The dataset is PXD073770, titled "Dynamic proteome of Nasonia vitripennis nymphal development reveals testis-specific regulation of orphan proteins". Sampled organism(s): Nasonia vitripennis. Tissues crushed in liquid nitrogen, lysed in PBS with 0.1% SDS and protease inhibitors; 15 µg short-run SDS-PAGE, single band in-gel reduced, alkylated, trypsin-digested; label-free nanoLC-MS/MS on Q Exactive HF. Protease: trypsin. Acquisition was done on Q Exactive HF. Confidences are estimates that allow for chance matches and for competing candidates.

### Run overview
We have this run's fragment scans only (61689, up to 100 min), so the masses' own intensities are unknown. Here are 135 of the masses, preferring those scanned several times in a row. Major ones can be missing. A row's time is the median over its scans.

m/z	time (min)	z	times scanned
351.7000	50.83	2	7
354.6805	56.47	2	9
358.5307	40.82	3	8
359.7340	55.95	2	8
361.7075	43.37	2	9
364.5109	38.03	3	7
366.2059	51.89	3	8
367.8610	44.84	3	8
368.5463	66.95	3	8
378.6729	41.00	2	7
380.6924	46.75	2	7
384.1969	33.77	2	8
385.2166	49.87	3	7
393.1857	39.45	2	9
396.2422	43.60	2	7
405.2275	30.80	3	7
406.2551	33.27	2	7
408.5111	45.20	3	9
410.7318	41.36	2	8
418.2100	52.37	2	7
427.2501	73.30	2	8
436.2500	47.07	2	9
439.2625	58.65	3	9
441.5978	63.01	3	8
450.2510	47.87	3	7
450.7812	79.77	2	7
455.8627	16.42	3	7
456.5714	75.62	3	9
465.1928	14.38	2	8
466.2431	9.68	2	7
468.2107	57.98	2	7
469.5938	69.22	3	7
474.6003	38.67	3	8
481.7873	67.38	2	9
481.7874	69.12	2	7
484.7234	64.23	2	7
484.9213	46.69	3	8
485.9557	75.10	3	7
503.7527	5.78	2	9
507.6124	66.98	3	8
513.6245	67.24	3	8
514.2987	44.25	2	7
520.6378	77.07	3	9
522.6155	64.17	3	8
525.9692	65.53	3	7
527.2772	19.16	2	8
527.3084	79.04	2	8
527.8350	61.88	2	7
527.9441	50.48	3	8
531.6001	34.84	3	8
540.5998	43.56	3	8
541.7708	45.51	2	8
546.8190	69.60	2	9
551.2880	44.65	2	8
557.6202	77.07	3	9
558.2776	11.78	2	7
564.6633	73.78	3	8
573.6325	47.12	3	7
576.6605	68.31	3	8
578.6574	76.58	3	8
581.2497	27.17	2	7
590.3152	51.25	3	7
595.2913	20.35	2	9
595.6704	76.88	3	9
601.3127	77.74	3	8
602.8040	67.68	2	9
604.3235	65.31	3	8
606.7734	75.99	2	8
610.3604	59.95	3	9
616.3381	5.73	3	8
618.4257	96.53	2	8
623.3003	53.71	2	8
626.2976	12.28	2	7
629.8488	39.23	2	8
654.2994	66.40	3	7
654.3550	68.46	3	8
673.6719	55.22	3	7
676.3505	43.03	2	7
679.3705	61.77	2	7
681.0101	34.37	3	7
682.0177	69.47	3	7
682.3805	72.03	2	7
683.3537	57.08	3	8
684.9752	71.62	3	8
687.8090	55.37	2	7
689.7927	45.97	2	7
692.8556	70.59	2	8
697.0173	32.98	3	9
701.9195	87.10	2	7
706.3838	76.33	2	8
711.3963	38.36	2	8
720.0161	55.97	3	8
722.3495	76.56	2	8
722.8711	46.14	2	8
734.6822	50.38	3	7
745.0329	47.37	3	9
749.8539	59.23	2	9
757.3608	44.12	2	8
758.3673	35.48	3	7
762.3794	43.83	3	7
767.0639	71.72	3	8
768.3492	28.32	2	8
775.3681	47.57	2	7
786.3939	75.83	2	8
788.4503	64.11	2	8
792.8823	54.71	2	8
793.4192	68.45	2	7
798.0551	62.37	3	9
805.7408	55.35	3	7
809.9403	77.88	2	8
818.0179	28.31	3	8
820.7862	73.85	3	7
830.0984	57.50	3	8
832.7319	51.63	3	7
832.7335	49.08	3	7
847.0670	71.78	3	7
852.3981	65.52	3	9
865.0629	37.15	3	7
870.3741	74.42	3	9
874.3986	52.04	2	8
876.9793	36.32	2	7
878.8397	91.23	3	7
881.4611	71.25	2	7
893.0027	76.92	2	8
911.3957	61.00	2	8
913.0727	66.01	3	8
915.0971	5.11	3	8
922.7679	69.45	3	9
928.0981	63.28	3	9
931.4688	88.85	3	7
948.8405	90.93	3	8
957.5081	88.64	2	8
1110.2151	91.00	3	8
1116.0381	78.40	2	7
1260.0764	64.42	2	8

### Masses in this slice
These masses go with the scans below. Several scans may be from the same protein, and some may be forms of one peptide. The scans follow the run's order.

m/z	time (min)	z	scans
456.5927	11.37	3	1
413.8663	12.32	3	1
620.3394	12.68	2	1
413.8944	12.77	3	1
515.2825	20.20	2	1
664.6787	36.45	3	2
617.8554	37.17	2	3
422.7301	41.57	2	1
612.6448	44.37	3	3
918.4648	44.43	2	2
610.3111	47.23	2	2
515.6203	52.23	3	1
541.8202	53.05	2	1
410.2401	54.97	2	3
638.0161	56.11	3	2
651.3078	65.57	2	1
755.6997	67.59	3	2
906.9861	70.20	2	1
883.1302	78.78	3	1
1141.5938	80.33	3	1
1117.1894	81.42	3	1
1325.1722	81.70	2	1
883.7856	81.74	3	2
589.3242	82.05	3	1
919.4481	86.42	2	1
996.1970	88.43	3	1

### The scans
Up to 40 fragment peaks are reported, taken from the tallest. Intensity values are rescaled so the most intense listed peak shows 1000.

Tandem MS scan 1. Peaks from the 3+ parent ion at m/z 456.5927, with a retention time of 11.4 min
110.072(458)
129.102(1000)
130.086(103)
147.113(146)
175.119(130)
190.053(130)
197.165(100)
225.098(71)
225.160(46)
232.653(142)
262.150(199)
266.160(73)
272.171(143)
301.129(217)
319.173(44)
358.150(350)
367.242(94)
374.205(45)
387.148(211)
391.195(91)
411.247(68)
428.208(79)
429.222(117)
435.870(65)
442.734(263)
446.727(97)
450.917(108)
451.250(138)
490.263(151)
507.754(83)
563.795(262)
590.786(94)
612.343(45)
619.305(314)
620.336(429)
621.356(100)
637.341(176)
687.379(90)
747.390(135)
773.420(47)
Rank 1: KLLEHKEVESR
Chance of being right: 99%
Other candidates: none
Protein: AAA+ ATPase domain-containing protein (100117671, A0A7M7IML9)
Peak annotations: Imm-H = 110.072, y1 = 175.119, b2-NH3 = 225.160, y2 = 262.150, y6²⁺ = 374.205, y3 = 391.195, y7²⁺ = 442.734, p-NH3³⁺ = 450.917, p-NH3³⁺ isotope = 451.250, y4 = 490.263, y9²⁺ = 563.795, y5 = 619.305, y10²⁺ = 620.336, y6 = 747.390

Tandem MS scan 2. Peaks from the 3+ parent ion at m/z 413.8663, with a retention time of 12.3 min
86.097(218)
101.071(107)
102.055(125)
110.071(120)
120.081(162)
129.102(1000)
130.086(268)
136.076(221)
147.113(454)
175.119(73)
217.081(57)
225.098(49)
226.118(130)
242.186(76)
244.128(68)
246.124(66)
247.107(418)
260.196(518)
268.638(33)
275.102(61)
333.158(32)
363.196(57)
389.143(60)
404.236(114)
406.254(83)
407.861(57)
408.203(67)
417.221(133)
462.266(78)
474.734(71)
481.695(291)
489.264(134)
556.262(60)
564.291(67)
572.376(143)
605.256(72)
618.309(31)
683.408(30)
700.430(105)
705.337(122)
Rank 1: QYDKSENDLK
Chance of being right: 99%
Other candidates: none
Protein: AAA+ ATPase domain-containing protein (100117671, A0A7M7IML9)
Peak annotations: Imm-L/I = 86.097, a1 = 101.071, Imm-E = 102.055, y1-H2O = 129.102, y1-NH3 = 130.086, Imm-Y = 136.076, y1 = 147.113, internal SE = 217.081, y2-H2O = 242.186, internal DK = 244.128, y2 = 260.196, b2-NH3 = 275.102, b3-H2O = 389.143, p-H2O³⁺ = 407.861, y7²⁺ = 417.221, y8²⁺ = 474.734, b8-H2O²⁺ = 481.695, y4 = 489.264, y9²⁺ = 556.262, b5-NH3 = 605.256, y5 = 618.309, y6 = 705.337

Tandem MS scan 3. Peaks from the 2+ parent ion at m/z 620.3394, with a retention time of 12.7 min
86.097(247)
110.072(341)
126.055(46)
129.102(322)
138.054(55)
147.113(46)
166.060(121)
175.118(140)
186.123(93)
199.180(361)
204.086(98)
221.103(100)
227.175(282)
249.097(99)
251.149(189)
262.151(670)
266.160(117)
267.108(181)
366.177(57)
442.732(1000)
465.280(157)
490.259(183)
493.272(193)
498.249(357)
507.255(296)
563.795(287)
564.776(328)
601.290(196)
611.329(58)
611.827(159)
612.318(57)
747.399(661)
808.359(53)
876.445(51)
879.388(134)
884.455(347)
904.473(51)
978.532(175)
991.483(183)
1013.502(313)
Relative to scan 1, this peptide measures about 128.09 Da lighter. The peaks in common include scan 1's y1, y2, y4, y6, y7²⁺ and y9²⁺.
Rank 1: LLEHKEVESR
Chance of being right: 99%
Other candidates: none
Protein: AAA+ ATPase domain-containing protein (100117671, A0A7M7IML9)
Peak annotations: Imm-L/I = 86.097, Imm-H = 110.072, y1 = 175.118, a2 = 199.180, b2 = 227.175, internal EH-H2O = 249.097, y2 = 262.151, internal HK = 266.160, internal EH = 267.108, y7²⁺ = 442.732, a4 = 465.280, y4 = 490.259, b4 = 493.272, y8-H2O²⁺ = 498.249, y8²⁺ = 507.255, y9²⁺ = 563.795, y5-H2O = 601.290, p-H2O²⁺ = 611.329, p-NH3²⁺ = 611.827, y6 = 747.399, y7 = 884.455, b8 = 978.532, y8 = 1013.502

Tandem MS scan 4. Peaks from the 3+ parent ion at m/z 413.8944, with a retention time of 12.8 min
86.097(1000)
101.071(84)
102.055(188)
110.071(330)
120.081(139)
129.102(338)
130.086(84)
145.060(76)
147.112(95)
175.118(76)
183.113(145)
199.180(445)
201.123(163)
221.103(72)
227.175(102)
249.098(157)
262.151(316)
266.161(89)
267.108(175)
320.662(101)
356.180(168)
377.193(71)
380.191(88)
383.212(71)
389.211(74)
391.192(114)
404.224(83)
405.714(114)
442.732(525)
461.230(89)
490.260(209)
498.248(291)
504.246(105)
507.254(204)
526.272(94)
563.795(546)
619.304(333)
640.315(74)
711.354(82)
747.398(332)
The same neutral mass as scan 3, at another charge and at about the same time. Recurring here: that scan's b2, y1, y2, y4, y6, y7²⁺, y8²⁺ and y9²⁺.
Rank 1: LLEHKEVESR
Chance of being right: 99%
Other candidates: none
Protein: AAA+ ATPase domain-containing protein (100117671, A0A7M7IML9)
Peak annotations: Imm-L/I = 86.097, Imm-E = 102.055, Imm-H = 110.071, y1 = 175.118, a2 = 199.180, b2 = 227.175, internal EH-H2O = 249.098, y2 = 262.151, internal HK = 266.161, internal EH = 267.108, internal LEH = 380.191, y3 = 391.192, y7²⁺ = 442.732, y4 = 490.260, y8-H2O²⁺ = 498.248, y8²⁺ = 507.254, y9²⁺ = 563.795, y5 = 619.304, y6 = 747.398

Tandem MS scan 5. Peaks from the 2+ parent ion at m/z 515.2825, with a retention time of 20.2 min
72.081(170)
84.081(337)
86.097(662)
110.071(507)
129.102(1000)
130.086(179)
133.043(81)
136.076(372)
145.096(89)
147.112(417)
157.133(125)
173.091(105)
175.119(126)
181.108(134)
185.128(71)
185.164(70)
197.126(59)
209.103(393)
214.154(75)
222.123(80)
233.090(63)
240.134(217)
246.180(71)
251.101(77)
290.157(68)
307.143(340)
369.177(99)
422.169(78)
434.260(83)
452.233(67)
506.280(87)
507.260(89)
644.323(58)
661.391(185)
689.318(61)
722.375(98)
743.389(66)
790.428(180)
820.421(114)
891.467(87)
Rank 1: (-17.03)-QKEGGISTVK
Chance of being right: 99%
Other candidates: none
Protein: SHSP domain-containing protein (100118132, A0A7M7G6A0)
Peak annotations: Imm-V = 72.081, Imm-K-NH3 = 84.081, Imm-L/I = 86.097, y1-H2O = 129.102, y1-NH3 = 130.086, y1 = 147.112, b2-H2O = 222.123, b2 = 240.134, y2 = 246.180, b3 = 369.177, y4 = 434.260, p-H2O²⁺ = 506.280, y7 = 661.391, y8 = 790.428

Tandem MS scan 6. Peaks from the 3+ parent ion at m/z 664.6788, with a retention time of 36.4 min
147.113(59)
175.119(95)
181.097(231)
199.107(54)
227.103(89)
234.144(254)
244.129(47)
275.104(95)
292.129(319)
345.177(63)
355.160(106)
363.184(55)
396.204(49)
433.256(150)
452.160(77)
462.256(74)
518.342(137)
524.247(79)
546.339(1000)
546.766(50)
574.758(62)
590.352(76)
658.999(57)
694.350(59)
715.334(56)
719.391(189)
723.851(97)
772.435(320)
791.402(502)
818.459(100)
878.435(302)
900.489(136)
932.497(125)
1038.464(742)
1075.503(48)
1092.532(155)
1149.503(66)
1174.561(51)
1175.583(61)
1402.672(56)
Rank 1: RYLIPEQC(+57.02)NVEKVESK
Chance of being right: 99%
Other candidates: none
Protein: SHSP domain-containing protein (100118132, A0A7M7G6A0)
Peak annotations: y1 = 147.113, internal PE-CO = 199.107, internal PE = 227.103, y2 = 234.144, y3-H2O = 345.177, internal PEQ = 355.160, y3 = 363.184, b3 = 433.256, y4 = 462.256, a4 = 518.342, b4 = 546.339, y9²⁺ = 546.766, y5 = 590.352, p-NH3³⁺ = 658.999, y12-NH3²⁺ = 715.334, y6 = 719.391, y12²⁺ = 723.851, b6 = 772.435, y7 = 818.459, b7 = 900.489, y8 = 932.497, y9-NH3 = 1075.503, y9 = 1092.532, b9 = 1174.561, b11 = 1402.672

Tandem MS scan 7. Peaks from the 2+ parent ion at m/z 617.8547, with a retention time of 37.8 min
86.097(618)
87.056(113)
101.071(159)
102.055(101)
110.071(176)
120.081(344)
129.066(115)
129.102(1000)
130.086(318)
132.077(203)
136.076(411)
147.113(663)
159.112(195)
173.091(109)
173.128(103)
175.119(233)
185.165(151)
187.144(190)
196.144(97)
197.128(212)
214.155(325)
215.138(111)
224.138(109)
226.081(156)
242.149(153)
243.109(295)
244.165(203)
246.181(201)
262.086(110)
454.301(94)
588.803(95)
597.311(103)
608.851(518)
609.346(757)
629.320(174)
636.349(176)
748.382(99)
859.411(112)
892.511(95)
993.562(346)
Rank 1: QLTEEKFIVK
Chance of being right: 90%
Other candidates: none
Protein: AAA+ ATPase domain-containing protein (100117671, A0A7M7IML9)
Peak annotations: Imm-L/I = 86.097, a1 = 101.071, Imm-E = 102.055, Imm-F = 120.081, y1-H2O = 129.102, y1-NH3 = 130.086, y1 = 147.113, internal LT-CO = 187.144, internal LT-H2O = 197.128, a2 = 214.155, internal LT = 215.138, b2-H2O = 224.138, b2 = 242.149, y2 = 246.181, p-H2O²⁺ = 608.851, p-NH3²⁺ = 609.346, b7-NH3 = 859.411, y7 = 892.511, y8 = 993.562

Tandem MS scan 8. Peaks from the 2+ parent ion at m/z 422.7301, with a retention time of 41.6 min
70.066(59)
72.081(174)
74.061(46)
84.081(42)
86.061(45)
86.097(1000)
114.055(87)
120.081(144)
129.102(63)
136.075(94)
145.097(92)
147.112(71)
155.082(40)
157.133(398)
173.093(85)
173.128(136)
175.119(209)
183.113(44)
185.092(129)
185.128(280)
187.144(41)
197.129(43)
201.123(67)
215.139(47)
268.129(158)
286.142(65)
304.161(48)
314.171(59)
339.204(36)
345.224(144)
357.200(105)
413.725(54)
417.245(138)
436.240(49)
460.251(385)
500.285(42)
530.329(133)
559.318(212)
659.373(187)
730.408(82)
Rank 1: (+42.01)-AATVDAVR
Chance of being right: 99%
Other candidates: none
Protein: AAA+ ATPase domain-containing protein (100117671, A0A7M7IML9)
Peak annotations: Imm-V = 72.081, Imm-T = 74.061, a1 = 86.061, b1 = 114.055, y1 = 175.119, b2 = 185.092, b3-H2O = 268.129, b3 = 286.142, y3 = 345.224, y7-H2O²⁺ = 357.200, p-H2O²⁺ = 413.725, y4 = 460.251, y5 = 559.318
Probable second peptide in the scan: LAEILER, charge 2, m/z 422.25; its peaks: b2 = 185.128, y2 = 304.161, b3 = 314.171, y3 = 417.245, y4 = 530.329, y5 = 659.373, y6 = 730.408

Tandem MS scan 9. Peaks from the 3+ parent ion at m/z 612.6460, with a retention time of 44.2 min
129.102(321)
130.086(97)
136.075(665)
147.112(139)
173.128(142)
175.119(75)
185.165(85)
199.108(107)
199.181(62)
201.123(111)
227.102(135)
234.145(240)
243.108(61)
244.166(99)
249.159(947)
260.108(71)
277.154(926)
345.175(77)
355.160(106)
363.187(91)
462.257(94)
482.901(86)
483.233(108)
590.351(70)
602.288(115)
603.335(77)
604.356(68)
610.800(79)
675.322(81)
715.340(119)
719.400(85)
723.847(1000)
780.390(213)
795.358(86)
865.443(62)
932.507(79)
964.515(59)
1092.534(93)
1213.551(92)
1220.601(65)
Against scan 6, the neutral mass is about 156.10 Da lighter. The peaks in common include scan 6's y2, y3, y4, y5, y6, y8, y9 and y12²⁺. Moved by the same mass: that scan's b3 to 277.154 (b2 here).
Rank 1: YLIPEQC(+57.02)NVEKVESK
Chance of being right: 99%
Other candidates: none
Protein: SHSP domain-containing protein (100118132, A0A7M7G6A0)
Peak annotations: y1-H2O = 129.102, y1-NH3 = 130.086, Imm-Y = 136.075, y1 = 147.112, internal PE-CO = 199.108, internal PE = 227.102, y2 = 234.145, a2 = 249.159, b2 = 277.154, y3-H2O = 345.175, internal PEQ = 355.160, y3 = 363.187, y4 = 462.257, y12³⁺ = 482.901, y12³⁺ isotope = 483.233, y5 = 590.351, y10-NH3²⁺ = 602.288, y10²⁺ = 610.800, y11²⁺ = 675.322, y12-NH3²⁺ = 715.340, y6 = 719.400, y12²⁺ = 723.847, y13²⁺ = 780.390, y8 = 932.507, y9 = 1092.534, y10 = 1220.601

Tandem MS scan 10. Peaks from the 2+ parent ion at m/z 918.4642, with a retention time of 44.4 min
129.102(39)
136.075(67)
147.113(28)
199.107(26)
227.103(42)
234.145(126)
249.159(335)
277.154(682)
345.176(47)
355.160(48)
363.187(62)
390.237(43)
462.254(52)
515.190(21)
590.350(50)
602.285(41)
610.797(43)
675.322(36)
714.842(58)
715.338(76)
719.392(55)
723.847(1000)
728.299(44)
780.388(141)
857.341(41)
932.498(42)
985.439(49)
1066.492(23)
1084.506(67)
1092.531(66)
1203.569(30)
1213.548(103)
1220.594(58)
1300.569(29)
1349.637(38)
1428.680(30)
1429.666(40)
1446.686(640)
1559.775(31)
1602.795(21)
Same neutral mass as scan 9, in a different charge state and at about the same time. The peaks in common include scan 9's y6, y8, y9, y10, y10²⁺, y11²⁺, y12²⁺ and y13²⁺.
Rank 1: YLIPEQC(+57.02)NVEKVESK
Chance of being right: 99%
Other candidates: none
Protein: SHSP domain-containing protein (100118132, A0A7M7G6A0)
Peak annotations: y1-H2O = 129.102, Imm-Y = 136.075, y1 = 147.113, internal PE-CO = 199.107, internal PE = 227.103, y2 = 234.145, a2 = 249.159, b2 = 277.154, y3-H2O = 345.176, internal PEQ = 355.160, y3 = 363.187, b3 = 390.237, y4 = 462.254, internal PEQC(+57.02) = 515.190, y5 = 590.350, y10-NH3²⁺ = 602.285, y10²⁺ = 610.797, y11²⁺ = 675.322, y12-H2O²⁺ = 714.842, y12-NH3²⁺ = 715.338, y6 = 719.392, y12²⁺ = 723.847, internal PEQC(+57.02)NV = 728.299, y13²⁺ = 780.388, y8 = 932.498, y9 = 1092.531, y10-NH3 = 1203.569, y10 = 1220.594, y11 = 1349.637, y12-H2O = 1428.680, y12-NH3 = 1429.666, y12 = 1446.686, y13 = 1559.775

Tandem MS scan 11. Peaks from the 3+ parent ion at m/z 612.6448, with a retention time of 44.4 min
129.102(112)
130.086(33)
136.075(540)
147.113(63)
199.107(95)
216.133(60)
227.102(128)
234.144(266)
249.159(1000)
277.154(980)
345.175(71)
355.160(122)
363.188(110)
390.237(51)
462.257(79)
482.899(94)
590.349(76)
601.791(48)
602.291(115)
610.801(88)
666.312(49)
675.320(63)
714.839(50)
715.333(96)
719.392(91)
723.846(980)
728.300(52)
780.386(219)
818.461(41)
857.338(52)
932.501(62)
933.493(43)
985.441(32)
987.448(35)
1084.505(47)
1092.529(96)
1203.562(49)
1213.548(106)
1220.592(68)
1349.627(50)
The same neutral mass as scan 10, in a different charge state and at about the same time. The peaks in common include scan 10's y8, y9, y10, y10²⁺, y11, y11²⁺, y12²⁺ and y13²⁺.
Rank 1: YLIPEQC(+57.02)NVEKVESK
Chance of being right: 99%
Other candidates: none
Protein: SHSP domain-containing protein (100118132, A0A7M7G6A0)
Peak annotations: y1-H2O = 129.102, y1-NH3 = 130.086, Imm-Y = 136.075, y1 = 147.113, internal PE-CO = 199.107, y2-H2O = 216.133, internal PE = 227.102, y2 = 234.144, a2 = 249.159, b2 = 277.154, y3-H2O = 345.175, internal PEQ = 355.160, y3 = 363.188, b3 = 390.237, y4 = 462.257, y12³⁺ = 482.899, y5 = 590.349, y10-H2O²⁺ = 601.791, y10-NH3²⁺ = 602.291, y10²⁺ = 610.801, y11-H2O²⁺ = 666.312, y11²⁺ = 675.320, y12-H2O²⁺ = 714.839, y12-NH3²⁺ = 715.333, y6 = 719.392, y12²⁺ = 723.846, internal PEQC(+57.02)NV = 728.300, y13²⁺ = 780.386, y7 = 818.461, y8 = 932.501, y9 = 1092.529, y10-NH3 = 1203.562, y10 = 1220.592, y11 = 1349.627

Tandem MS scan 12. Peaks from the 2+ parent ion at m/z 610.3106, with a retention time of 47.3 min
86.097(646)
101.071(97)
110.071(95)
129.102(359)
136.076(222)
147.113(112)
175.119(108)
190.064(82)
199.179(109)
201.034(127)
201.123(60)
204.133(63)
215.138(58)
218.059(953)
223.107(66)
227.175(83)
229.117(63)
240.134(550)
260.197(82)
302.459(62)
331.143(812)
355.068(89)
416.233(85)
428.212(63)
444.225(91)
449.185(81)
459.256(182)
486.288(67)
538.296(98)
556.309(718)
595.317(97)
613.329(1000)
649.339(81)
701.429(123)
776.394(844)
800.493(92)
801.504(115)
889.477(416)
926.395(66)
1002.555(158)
Rank 1: GC(+57.02)LLYGPPGTGK
Chance of being right: 99%
Other candidates: none
Protein: AAA+ ATPase domain-containing protein (100117671, A0A7M7IML9)
Peak annotations: Imm-L/I = 86.097, y1-H2O = 129.102, Imm-Y = 136.076, y1 = 147.113, a2 = 190.064, internal LL-CO = 199.179, y2 = 204.133, b2 = 218.059, internal LL = 227.175, b3 = 331.143, a4 = 416.233, b4 = 444.225, y5 = 459.256, y6-H2O = 538.296, y6 = 556.309, y7-H2O = 595.317, y7 = 613.329, y8 = 776.394, y9 = 889.477, y10 = 1002.555

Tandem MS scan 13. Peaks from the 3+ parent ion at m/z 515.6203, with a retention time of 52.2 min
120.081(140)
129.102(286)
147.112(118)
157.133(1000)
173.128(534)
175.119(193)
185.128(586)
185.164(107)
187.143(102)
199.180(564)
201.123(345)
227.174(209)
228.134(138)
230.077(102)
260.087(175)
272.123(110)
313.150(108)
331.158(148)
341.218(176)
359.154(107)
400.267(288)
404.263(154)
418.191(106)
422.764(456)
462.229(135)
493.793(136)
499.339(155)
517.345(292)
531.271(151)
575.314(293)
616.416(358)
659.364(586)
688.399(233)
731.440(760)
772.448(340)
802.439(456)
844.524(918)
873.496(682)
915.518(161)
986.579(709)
Rank 1: LSSDGVLTIC(+57.02)VPRK
Chance of being right: 99%
Other candidates: none
Protein: SHSP domain-containing protein (100118132, A0A7M7G6A0)
Peak annotations: y1-H2O = 129.102, y1 = 147.112, a2 = 173.128, b2 = 201.123, internal SDG = 260.087, internal DGV = 272.123, internal SDGV = 359.154, y3 = 400.267, y8²⁺ = 493.793, y4 = 499.339, y5 = 659.364, y6 = 772.448, y7 = 873.496, y8 = 986.579
Probable second peptide in the scan: AIIDVLTKR, charge 2, m/z 514.83; its peaks: y1 = 175.119, b2 = 185.128, y3 = 404.263, y4 = 517.345, y5 = 616.416, y6 = 731.440, y7 = 844.524

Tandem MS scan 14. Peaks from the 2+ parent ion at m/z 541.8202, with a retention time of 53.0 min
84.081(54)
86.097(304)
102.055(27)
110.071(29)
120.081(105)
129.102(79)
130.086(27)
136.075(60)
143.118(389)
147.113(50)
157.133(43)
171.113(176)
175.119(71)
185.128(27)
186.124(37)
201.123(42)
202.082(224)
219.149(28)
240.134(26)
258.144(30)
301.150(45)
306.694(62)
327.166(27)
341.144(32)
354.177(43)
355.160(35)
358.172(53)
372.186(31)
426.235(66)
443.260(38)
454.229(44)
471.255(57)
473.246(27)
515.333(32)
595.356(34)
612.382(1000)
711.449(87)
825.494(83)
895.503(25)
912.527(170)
Rank 1: GISNVPINLR
Chance of being right: 99%
Other candidates: none
Protein: Dynamin (A0A7M7Q164)
Peak annotations: Imm-L/I = 86.097, a2 = 143.118, b2 = 171.113, y1 = 175.119, internal IS = 201.123, internal SN = 202.082, b3-H2O = 240.134, b3 = 258.144, internal SNV = 301.150, y5²⁺ = 306.694, b4-H2O = 354.177, b4-NH3 = 355.160, b4 = 372.186, a5 = 443.260, b5-NH3 = 454.229, b5 = 471.255, y4 = 515.333, y5-NH3 = 595.356, y5 = 612.382, y6 = 711.449, y7 = 825.494, y8-NH3 = 895.503, y8 = 912.527

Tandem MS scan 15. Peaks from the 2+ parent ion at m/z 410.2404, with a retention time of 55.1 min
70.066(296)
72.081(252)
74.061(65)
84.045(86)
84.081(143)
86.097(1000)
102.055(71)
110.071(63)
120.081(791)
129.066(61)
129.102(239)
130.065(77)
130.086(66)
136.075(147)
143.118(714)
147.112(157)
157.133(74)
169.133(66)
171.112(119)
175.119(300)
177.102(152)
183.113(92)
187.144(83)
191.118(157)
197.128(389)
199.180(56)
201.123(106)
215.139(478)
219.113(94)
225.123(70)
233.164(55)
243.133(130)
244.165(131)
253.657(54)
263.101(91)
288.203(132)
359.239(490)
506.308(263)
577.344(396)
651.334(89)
Rank 1: EIAFAIR
Chance of being right: 99%
Other candidates: none
Protein: Dynamin (A0A7M7Q164)
Peak annotations: Imm-E-H2O = 84.045, Imm-L/I = 86.097, a1 = 102.055, Imm-F = 120.081, y1 = 175.119, internal AF-CO = 191.118, a2 = 215.139, internal AF = 219.113, b2-H2O = 225.123, b2 = 243.133, y4²⁺ = 253.657, y2 = 288.203, y3 = 359.239, y4 = 506.308, y5 = 577.344

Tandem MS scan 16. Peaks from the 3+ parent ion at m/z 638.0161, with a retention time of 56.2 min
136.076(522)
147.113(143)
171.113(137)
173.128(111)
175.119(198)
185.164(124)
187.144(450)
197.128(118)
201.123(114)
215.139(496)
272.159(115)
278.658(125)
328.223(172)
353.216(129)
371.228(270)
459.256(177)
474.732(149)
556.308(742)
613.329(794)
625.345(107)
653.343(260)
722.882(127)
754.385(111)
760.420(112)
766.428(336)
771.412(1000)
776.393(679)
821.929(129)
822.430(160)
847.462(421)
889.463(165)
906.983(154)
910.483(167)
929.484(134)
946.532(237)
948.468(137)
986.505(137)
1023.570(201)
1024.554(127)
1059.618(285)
Relative to scan 12, the neutral mass is about 692.42 Da heavier. Recurring here: that scan's y1, y5, y6, y7 and y8. Moved by the same mass: that scan's b2 to 910.483 (b9 here), b3 to 1023.570 (b10 here).
Rank 1: VGITPPKGC(+57.02)LLYGPPGTGK
Chance of being right: 99%
Other candidates: none
Protein: AAA+ ATPase domain-containing protein (100117671, A0A7M7IML9)
Peak annotations: Imm-Y = 136.076, y1 = 147.113, internal GI = 171.113, internal IT-CO = 187.144, internal IT-H2O = 197.128, internal IT = 215.139, internal GIT = 272.159, y6²⁺ = 278.658, b4-H2O = 353.216, b4 = 371.228, y5 = 459.256, y6 = 556.308, y7 = 613.329, internal PPKGC(+57.02)L = 653.343, y14²⁺ = 722.882, y15²⁺ = 771.412, y8 = 776.393, y16²⁺ = 821.929, y16²⁺ isotope = 822.430, y18²⁺ = 906.983, b9 = 910.483, b10 = 1023.570

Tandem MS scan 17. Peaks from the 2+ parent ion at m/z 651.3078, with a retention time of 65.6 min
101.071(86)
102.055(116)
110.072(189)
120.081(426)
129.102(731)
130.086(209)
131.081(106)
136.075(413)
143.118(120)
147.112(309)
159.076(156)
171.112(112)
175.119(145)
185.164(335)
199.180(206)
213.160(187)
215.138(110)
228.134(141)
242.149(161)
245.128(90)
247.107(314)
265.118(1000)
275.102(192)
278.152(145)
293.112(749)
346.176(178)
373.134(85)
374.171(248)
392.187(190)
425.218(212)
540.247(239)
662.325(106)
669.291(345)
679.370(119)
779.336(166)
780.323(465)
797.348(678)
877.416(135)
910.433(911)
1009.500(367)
Rank 1: EYVIQEDFMK
Chance of being right: 99%
Other candidates: none
Protein: AAA+ ATPase domain-containing protein (100117671, A0A7M7IML9)
Peak annotations: Imm-Q = 101.071, a1 = 102.055, Imm-F = 120.081, y1-H2O = 129.102, y1-NH3 = 130.086, Imm-Y = 136.075, y1 = 147.112, internal VI-CO = 185.164, internal VI = 213.160, internal IQ = 242.149, a2 = 265.118, b2-H2O = 275.102, y2 = 278.152, b2 = 293.112, internal QED = 373.134, b3-H2O = 374.171, y3 = 425.218, y4 = 540.247, y5 = 669.291, y6-H2O = 779.336, y6-NH3 = 780.323, y6 = 797.348, y7 = 910.433, y8 = 1009.500

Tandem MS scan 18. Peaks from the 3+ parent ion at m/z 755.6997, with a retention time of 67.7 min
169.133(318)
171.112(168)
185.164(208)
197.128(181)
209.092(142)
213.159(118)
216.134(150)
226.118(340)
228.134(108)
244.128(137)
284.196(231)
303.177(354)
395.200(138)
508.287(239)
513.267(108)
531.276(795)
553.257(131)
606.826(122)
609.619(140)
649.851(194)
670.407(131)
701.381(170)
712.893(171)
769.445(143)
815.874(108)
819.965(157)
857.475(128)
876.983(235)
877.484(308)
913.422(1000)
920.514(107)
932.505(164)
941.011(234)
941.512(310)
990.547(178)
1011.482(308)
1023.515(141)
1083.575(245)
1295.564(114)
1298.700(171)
Rank 1: not identified

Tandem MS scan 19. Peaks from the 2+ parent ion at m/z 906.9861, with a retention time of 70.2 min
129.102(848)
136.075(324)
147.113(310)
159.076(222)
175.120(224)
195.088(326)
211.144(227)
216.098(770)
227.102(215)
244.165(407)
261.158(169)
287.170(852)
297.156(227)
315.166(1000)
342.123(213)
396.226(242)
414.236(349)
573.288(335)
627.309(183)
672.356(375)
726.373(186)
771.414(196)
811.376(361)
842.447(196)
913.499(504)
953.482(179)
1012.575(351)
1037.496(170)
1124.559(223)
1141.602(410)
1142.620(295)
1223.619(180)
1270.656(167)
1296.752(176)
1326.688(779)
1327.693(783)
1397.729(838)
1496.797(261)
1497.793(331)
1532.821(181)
Rank 1: no confident match
Seems to contain ions of: SAGVVAGQEVAAVVAEEPK, charge 2, m/z 905.98; its peaks: y1 = 147.113, b2 = 159.076, b3 = 216.098, y2 = 244.165, b4 = 315.166, b5 = 414.236, y5 = 573.288, y6 = 672.356, y9 = 913.499, y13 = 1326.688, y14 = 1397.729, y15 = 1496.797

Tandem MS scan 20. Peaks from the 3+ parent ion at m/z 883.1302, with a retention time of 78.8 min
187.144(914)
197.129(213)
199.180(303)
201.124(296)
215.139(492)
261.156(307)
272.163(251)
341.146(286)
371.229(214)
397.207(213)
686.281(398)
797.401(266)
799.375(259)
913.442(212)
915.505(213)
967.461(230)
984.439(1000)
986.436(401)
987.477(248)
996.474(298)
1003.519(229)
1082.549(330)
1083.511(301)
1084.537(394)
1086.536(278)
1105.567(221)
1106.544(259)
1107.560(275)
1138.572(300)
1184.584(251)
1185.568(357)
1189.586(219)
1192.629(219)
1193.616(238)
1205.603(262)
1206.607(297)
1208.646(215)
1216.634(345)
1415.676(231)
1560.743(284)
Rank 1: TIGVITKLDLMDDGTDARDILENK selected as M+1
Chance of being right: 60%
Other candidates: none
Protein: Dynamin (A0A7M7Q164), if the peptide is right
Peak annotations: a2 = 187.144, b2-H2O = 197.129, b2 = 215.139, y2 = 261.156, b3 = 272.163, b4 = 371.229, y17²⁺ = 967.461, y20²⁺ = 1138.572, b22²⁺ = 1193.616, y22²⁺ = 1216.634

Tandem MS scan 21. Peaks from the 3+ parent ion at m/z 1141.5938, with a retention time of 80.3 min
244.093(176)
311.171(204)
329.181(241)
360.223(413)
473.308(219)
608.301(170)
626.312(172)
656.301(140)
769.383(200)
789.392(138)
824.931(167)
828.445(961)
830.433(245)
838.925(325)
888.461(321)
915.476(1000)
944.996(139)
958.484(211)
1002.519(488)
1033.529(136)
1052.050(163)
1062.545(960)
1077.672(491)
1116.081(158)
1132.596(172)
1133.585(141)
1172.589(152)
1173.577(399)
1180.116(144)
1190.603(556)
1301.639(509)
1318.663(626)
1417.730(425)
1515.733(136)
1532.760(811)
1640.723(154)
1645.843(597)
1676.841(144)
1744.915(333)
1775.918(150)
Rank 1: EGGISTVKADKDTFQVVLDVQQFSPEEINVK selected as M+2
Chance of being right: 90%
Other candidates: none
Protein: SHSP domain-containing protein (100118132, A0A7M7G6A0)
Peak annotations: b3 = 244.093, y3 = 360.223, y4 = 473.308, b7-H2O = 626.312, b15²⁺ = 789.392, y7 = 828.445, b16²⁺ = 838.925, b17²⁺ = 888.461, y8 = 915.476, b18²⁺ = 944.996, b10 = 958.484, b19²⁺ = 1002.519, b20²⁺ = 1052.050, y9 = 1062.545, b21²⁺ = 1116.081, y10-H2O = 1172.589, y10-NH3 = 1173.577, b22²⁺ = 1180.116, y10 = 1190.603, y11-NH3 = 1301.639, y11 = 1318.663, y12 = 1417.730, y13-NH3 = 1515.733, y13 = 1532.760, y14 = 1645.843, b16 = 1676.841, y15 = 1744.915, b17 = 1775.918

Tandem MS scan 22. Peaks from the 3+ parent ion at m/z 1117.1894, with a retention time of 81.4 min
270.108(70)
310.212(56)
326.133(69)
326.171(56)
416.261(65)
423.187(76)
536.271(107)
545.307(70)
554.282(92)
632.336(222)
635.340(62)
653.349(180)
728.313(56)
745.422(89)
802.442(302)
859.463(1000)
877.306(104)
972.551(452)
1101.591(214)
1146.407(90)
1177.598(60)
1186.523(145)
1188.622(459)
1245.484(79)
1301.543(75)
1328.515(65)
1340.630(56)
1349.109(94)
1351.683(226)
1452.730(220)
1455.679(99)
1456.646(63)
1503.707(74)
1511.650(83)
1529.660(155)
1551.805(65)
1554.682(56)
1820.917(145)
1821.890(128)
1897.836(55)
Rank 1: EVDPLVYNMSHEDPGDVTYSEIGGLSEQIR
Chance of being right: 99%
Other candidates: none
Protein: AAA+ ATPase domain-containing protein (100117671, A0A7M7IML9)
Peak annotations: internal DPG = 270.108, internal PLV = 310.212, b3-H2O = 326.133, internal DPL = 326.171, y3 = 416.261, b4-H2O = 423.187, b5-H2O = 536.271, y4 = 545.307, b5 = 554.282, y5 = 632.336, b6-H2O = 635.340, b6 = 653.349, y6 = 745.422, y7 = 802.442, y8 = 859.463, y9 = 972.551, y10 = 1101.591, y11 = 1188.622, y24²⁺ = 1349.109, y12 = 1351.683, y13 = 1452.730, y27²⁺ = 1503.707, b13-H2O = 1511.650, b13 = 1529.660, y14 = 1551.805, y17 = 1820.917, b17 = 1897.836

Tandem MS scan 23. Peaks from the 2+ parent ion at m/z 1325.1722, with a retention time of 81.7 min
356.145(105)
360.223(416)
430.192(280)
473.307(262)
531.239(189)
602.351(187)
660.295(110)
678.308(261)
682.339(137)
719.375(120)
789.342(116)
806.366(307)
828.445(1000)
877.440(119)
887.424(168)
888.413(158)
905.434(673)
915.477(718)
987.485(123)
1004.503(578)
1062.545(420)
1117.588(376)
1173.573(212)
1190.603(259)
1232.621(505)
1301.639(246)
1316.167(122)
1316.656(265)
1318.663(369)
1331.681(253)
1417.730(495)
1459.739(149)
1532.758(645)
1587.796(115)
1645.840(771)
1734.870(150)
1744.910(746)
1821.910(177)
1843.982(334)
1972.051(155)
Rank 1: ADKDTFQVVLDVQQFSPEEINVK
Chance of being right: 99%
Other candidates: none
Protein: SHSP domain-containing protein (100118132, A0A7M7G6A0)
Peak annotations: internal PEE = 356.145, y3 = 360.223, b4 = 430.192, y4 = 473.307, b5 = 531.239, y5 = 602.351, b6-H2O = 660.295, b6 = 678.308, internal PEEINV = 682.339, b7-NH3 = 789.342, b7 = 806.366, y7 = 828.445, a8 = 877.440, b8-H2O = 887.424, b8-NH3 = 888.413, b8 = 905.434, y8 = 915.477, b9-NH3 = 987.485, b9 = 1004.503, y9 = 1062.545, b10 = 1117.588, y10-NH3 = 1173.573, y10 = 1190.603, b11 = 1232.621, y11-NH3 = 1301.639, p-H2O²⁺ = 1316.167, p-NH3²⁺ = 1316.656, y11 = 1318.663, b12 = 1331.681, y12 = 1417.730, b13 = 1459.739, y13 = 1532.758, b14 = 1587.796, y14 = 1645.840, b15 = 1734.870, y15 = 1744.910, b16 = 1821.910, y16 = 1843.982, y17 = 1972.051

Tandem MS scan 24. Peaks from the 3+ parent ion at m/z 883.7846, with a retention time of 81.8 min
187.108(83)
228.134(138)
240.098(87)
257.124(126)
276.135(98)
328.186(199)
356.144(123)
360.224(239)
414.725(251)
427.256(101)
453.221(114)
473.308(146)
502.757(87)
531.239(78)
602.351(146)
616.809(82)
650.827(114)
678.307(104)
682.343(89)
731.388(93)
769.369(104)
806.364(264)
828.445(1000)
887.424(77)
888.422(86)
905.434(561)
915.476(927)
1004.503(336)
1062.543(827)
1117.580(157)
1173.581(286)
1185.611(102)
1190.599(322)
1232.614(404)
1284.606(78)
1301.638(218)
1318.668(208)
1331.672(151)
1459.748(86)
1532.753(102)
Same neutral mass as scan 23, at another charge and at about the same time. Shared peaks include scan 23's y4, y5, y7, y8, y9, y10, y11 and y13.
Rank 1: ADKDTFQVVLDVQQFSPEEINVK
Chance of being right: 99%
Other candidates: none
Protein: SHSP domain-containing protein (100118132, A0A7M7G6A0)
Peak annotations: internal QV = 228.134, internal QQ = 257.124, internal FQ = 276.135, internal VLD = 328.186, internal PEE = 356.144, y3 = 360.224, y7²⁺ = 414.725, internal VVLD = 427.256, b8²⁺ = 453.221, y4 = 473.308, b9²⁺ = 502.757, b5 = 531.239, y5 = 602.351, b11²⁺ = 616.809, y11-H2O²⁺ = 650.827, b6 = 678.307, internal PEEINV = 682.343, y6 = 731.388, b7 = 806.364, y7 = 828.445, b8-H2O = 887.424, b8-H2O isotope = 888.422, b8 = 905.434, y8 = 915.476, b9 = 1004.503, y9 = 1062.543, b10 = 1117.580, y10-NH3 = 1173.581, y10 = 1190.599, b11 = 1232.614, y11-NH3 = 1301.638, y11 = 1318.668, b12 = 1331.672, b13 = 1459.748, y13 = 1532.753

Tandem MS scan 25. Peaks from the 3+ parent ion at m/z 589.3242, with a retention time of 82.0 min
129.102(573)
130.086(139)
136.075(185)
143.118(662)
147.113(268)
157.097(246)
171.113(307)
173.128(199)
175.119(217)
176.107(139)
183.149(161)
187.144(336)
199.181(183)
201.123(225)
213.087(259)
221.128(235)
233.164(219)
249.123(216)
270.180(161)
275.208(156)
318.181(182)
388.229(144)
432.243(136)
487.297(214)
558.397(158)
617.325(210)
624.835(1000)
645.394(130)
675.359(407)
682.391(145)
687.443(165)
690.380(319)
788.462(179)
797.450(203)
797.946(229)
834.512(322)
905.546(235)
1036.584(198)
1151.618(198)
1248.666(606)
Rank 1: VGLFTPDMAFEAIVKK
Chance of being right: 99%
Other candidates: none
Protein: Dynamin (A0A7M7Q164)
Peak annotations: a2 = 129.102, y1-NH3 = 130.086, internal GL-CO = 143.118, y1 = 147.113, b2 = 157.097, internal GL = 171.113, internal PD = 213.087, internal FT-CO = 221.128, internal FT = 249.123, b3 = 270.180, y2 = 275.208, internal GLF = 318.181, y5 = 558.397, y11²⁺ = 624.835, y12²⁺ = 675.359, y6 = 687.443, y7 = 834.512, y8 = 905.546, y9 = 1036.584, y10 = 1151.618, y11 = 1248.666

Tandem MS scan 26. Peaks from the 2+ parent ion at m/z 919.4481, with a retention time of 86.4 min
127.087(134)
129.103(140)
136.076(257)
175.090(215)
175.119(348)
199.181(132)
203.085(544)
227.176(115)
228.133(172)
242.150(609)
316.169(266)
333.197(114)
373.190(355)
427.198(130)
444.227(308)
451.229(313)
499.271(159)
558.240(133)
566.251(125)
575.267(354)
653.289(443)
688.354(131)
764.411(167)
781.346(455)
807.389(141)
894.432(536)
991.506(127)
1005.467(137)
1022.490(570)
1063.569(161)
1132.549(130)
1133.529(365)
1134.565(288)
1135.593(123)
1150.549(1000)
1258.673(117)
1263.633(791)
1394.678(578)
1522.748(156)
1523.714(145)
Rank 1: AMLQMIQQLQSDFER
Chance of being right: 99%
Other candidates: none
Protein: Dynamin (A0A7M7Q164)
Peak annotations: a2 = 175.090, y1 = 175.119, b2 = 203.085, internal LQ = 242.150, b3 = 316.169, internal MLQ = 373.190, b4-NH3 = 427.198, b4 = 444.227, y3 = 451.229, b5-NH3 = 558.240, b5 = 575.267, y5 = 653.289, b6 = 688.354, y6 = 781.346, y7 = 894.432, y8-NH3 = 1005.467, y8 = 1022.490, y9-NH3 = 1133.529, y9 = 1150.549, y10 = 1263.633, y11 = 1394.678

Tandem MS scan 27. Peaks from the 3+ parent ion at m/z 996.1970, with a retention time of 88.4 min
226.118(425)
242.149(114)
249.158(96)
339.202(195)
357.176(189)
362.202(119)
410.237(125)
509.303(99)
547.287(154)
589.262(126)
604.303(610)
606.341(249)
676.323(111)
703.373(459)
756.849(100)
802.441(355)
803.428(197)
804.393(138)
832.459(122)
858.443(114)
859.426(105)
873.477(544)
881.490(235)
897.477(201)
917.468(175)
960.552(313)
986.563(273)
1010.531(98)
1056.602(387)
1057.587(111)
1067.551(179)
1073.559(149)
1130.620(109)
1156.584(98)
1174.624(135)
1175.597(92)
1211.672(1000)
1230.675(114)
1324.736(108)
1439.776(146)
Rank 1: LQDAFTQLGVTMQLDLPQIAVVGGQSAGK selected as M+1
Chance of being right: 98%
Other candidates: none
Protein: Dynamin (A0A7M7Q164)
Peak annotations: internal PQ = 226.118, b2 = 242.149, internal LPQ = 339.202, b3 = 357.176, y4 = 362.202, internal PQIA = 410.237, internal PQIAV = 509.303, y6 = 547.287, y7 = 604.303, y13²⁺ = 606.341, b6 = 676.323, y8 = 703.373, y9 = 802.441, b7 = 804.393, y17-NH3²⁺ = 832.459, y10 = 873.477, y18-H2O²⁺ = 897.477, b8 = 917.468, y11 = 986.563, b10 = 1073.559, b11-H2O = 1156.584, b11 = 1174.624, y13 = 1211.672, y14 = 1324.736, y15 = 1439.776

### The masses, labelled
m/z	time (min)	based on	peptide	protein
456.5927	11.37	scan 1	KLLEHKEVESR	AAA+ ATPase domain-containing protein (A0A7M7IML9)
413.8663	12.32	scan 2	QYDKSENDLK	AAA+ ATPase domain-containing protein (A0A7M7IML9)
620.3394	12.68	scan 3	LLEHKEVESR	AAA+ ATPase domain-containing protein (A0A7M7IML9)
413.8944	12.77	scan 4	LLEHKEVESR	AAA+ ATPase domain-containing protein (A0A7M7IML9)
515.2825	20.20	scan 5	(-17.03)-QKEGGISTVK	SHSP domain-containing protein (A0A7M7G6A0)
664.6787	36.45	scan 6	RYLIPEQC(+57.02)NVEKVESK	SHSP domain-containing protein (A0A7M7G6A0)
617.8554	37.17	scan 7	QLTEEKFIVK	AAA+ ATPase domain-containing protein (A0A7M7IML9)
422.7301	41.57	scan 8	(+42.01)-AATVDAVR	AAA+ ATPase domain-containing protein (A0A7M7IML9)
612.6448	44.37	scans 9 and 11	YLIPEQC(+57.02)NVEKVESK	SHSP domain-containing protein (A0A7M7G6A0)
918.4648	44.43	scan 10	YLIPEQC(+57.02)NVEKVESK	SHSP domain-containing protein (A0A7M7G6A0)
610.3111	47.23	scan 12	GC(+57.02)LLYGPPGTGK	AAA+ ATPase domain-containing protein (A0A7M7IML9)
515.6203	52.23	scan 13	LSSDGVLTIC(+57.02)VPRK	SHSP domain-containing protein (A0A7M7G6A0)
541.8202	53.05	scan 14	GISNVPINLR	Dynamin (A0A7M7Q164)
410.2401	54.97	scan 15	EIAFAIR	Dynamin (A0A7M7Q164)
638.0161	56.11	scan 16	VGITPPKGC(+57.02)LLYGPPGTGK	AAA+ ATPase domain-containing protein (A0A7M7IML9)
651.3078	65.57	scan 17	EYVIQEDFMK	AAA+ ATPase domain-containing protein (A0A7M7IML9)
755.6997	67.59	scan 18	unassigned	-
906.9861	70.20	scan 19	unassigned	-
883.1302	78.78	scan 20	TIGVITKLDLMDDGTDARDILENK selected as M+1 (uncertain)	Dynamin (A0A7M7Q164), if the peptide is right
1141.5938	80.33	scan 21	EGGISTVKADKDTFQVVLDVQQFSPEEINVK selected as M+2	SHSP domain-containing protein (A0A7M7G6A0)
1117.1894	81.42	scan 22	EVDPLVYNMSHEDPGDVTYSEIGGLSEQIR	AAA+ ATPase domain-containing protein (A0A7M7IML9)
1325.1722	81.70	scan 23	ADKDTFQVVLDVQQFSPEEINVK	SHSP domain-containing protein (A0A7M7G6A0)
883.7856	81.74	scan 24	ADKDTFQVVLDVQQFSPEEINVK	SHSP domain-containing protein (A0A7M7G6A0)
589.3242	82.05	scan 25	VGLFTPDMAFEAIVKK	Dynamin (A0A7M7Q164)
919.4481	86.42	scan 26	AMLQMIQQLQSDFER	Dynamin (A0A7M7Q164)
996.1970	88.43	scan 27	LQDAFTQLGVTMQLDLPQIAVVGGQSAGK selected as M+1	Dynamin (A0A7M7Q164)

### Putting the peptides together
- Scans 1, 2, 3, 4, 7, 8, 12, 16, 17 and 22: 9 peptides of AAA+ ATPase domain-containing protein (100117671, A0A7M7IML9). These scans cover residues 2-9, 19-29, 43-52, 67-76, 118-147, 166-184 and 364-373 of its 393 residues.
- Scans 5, 6, 9, 10, 11, 13, 21, 23 and 24: 6 peptides of SHSP domain-containing protein (100118132, A0A7M7G6A0). These scans cover residues 81-113 and 142-171 of its 208 residues.
- Scans 14, 15, 25, 26 and 27: 5 peptides of Dynamin (A0A7M7Q164). These scans cover residues 17-45, 115-124, 329-343, 389-395 and 402-417 of its 911 residues. Scan 20 may belong here too.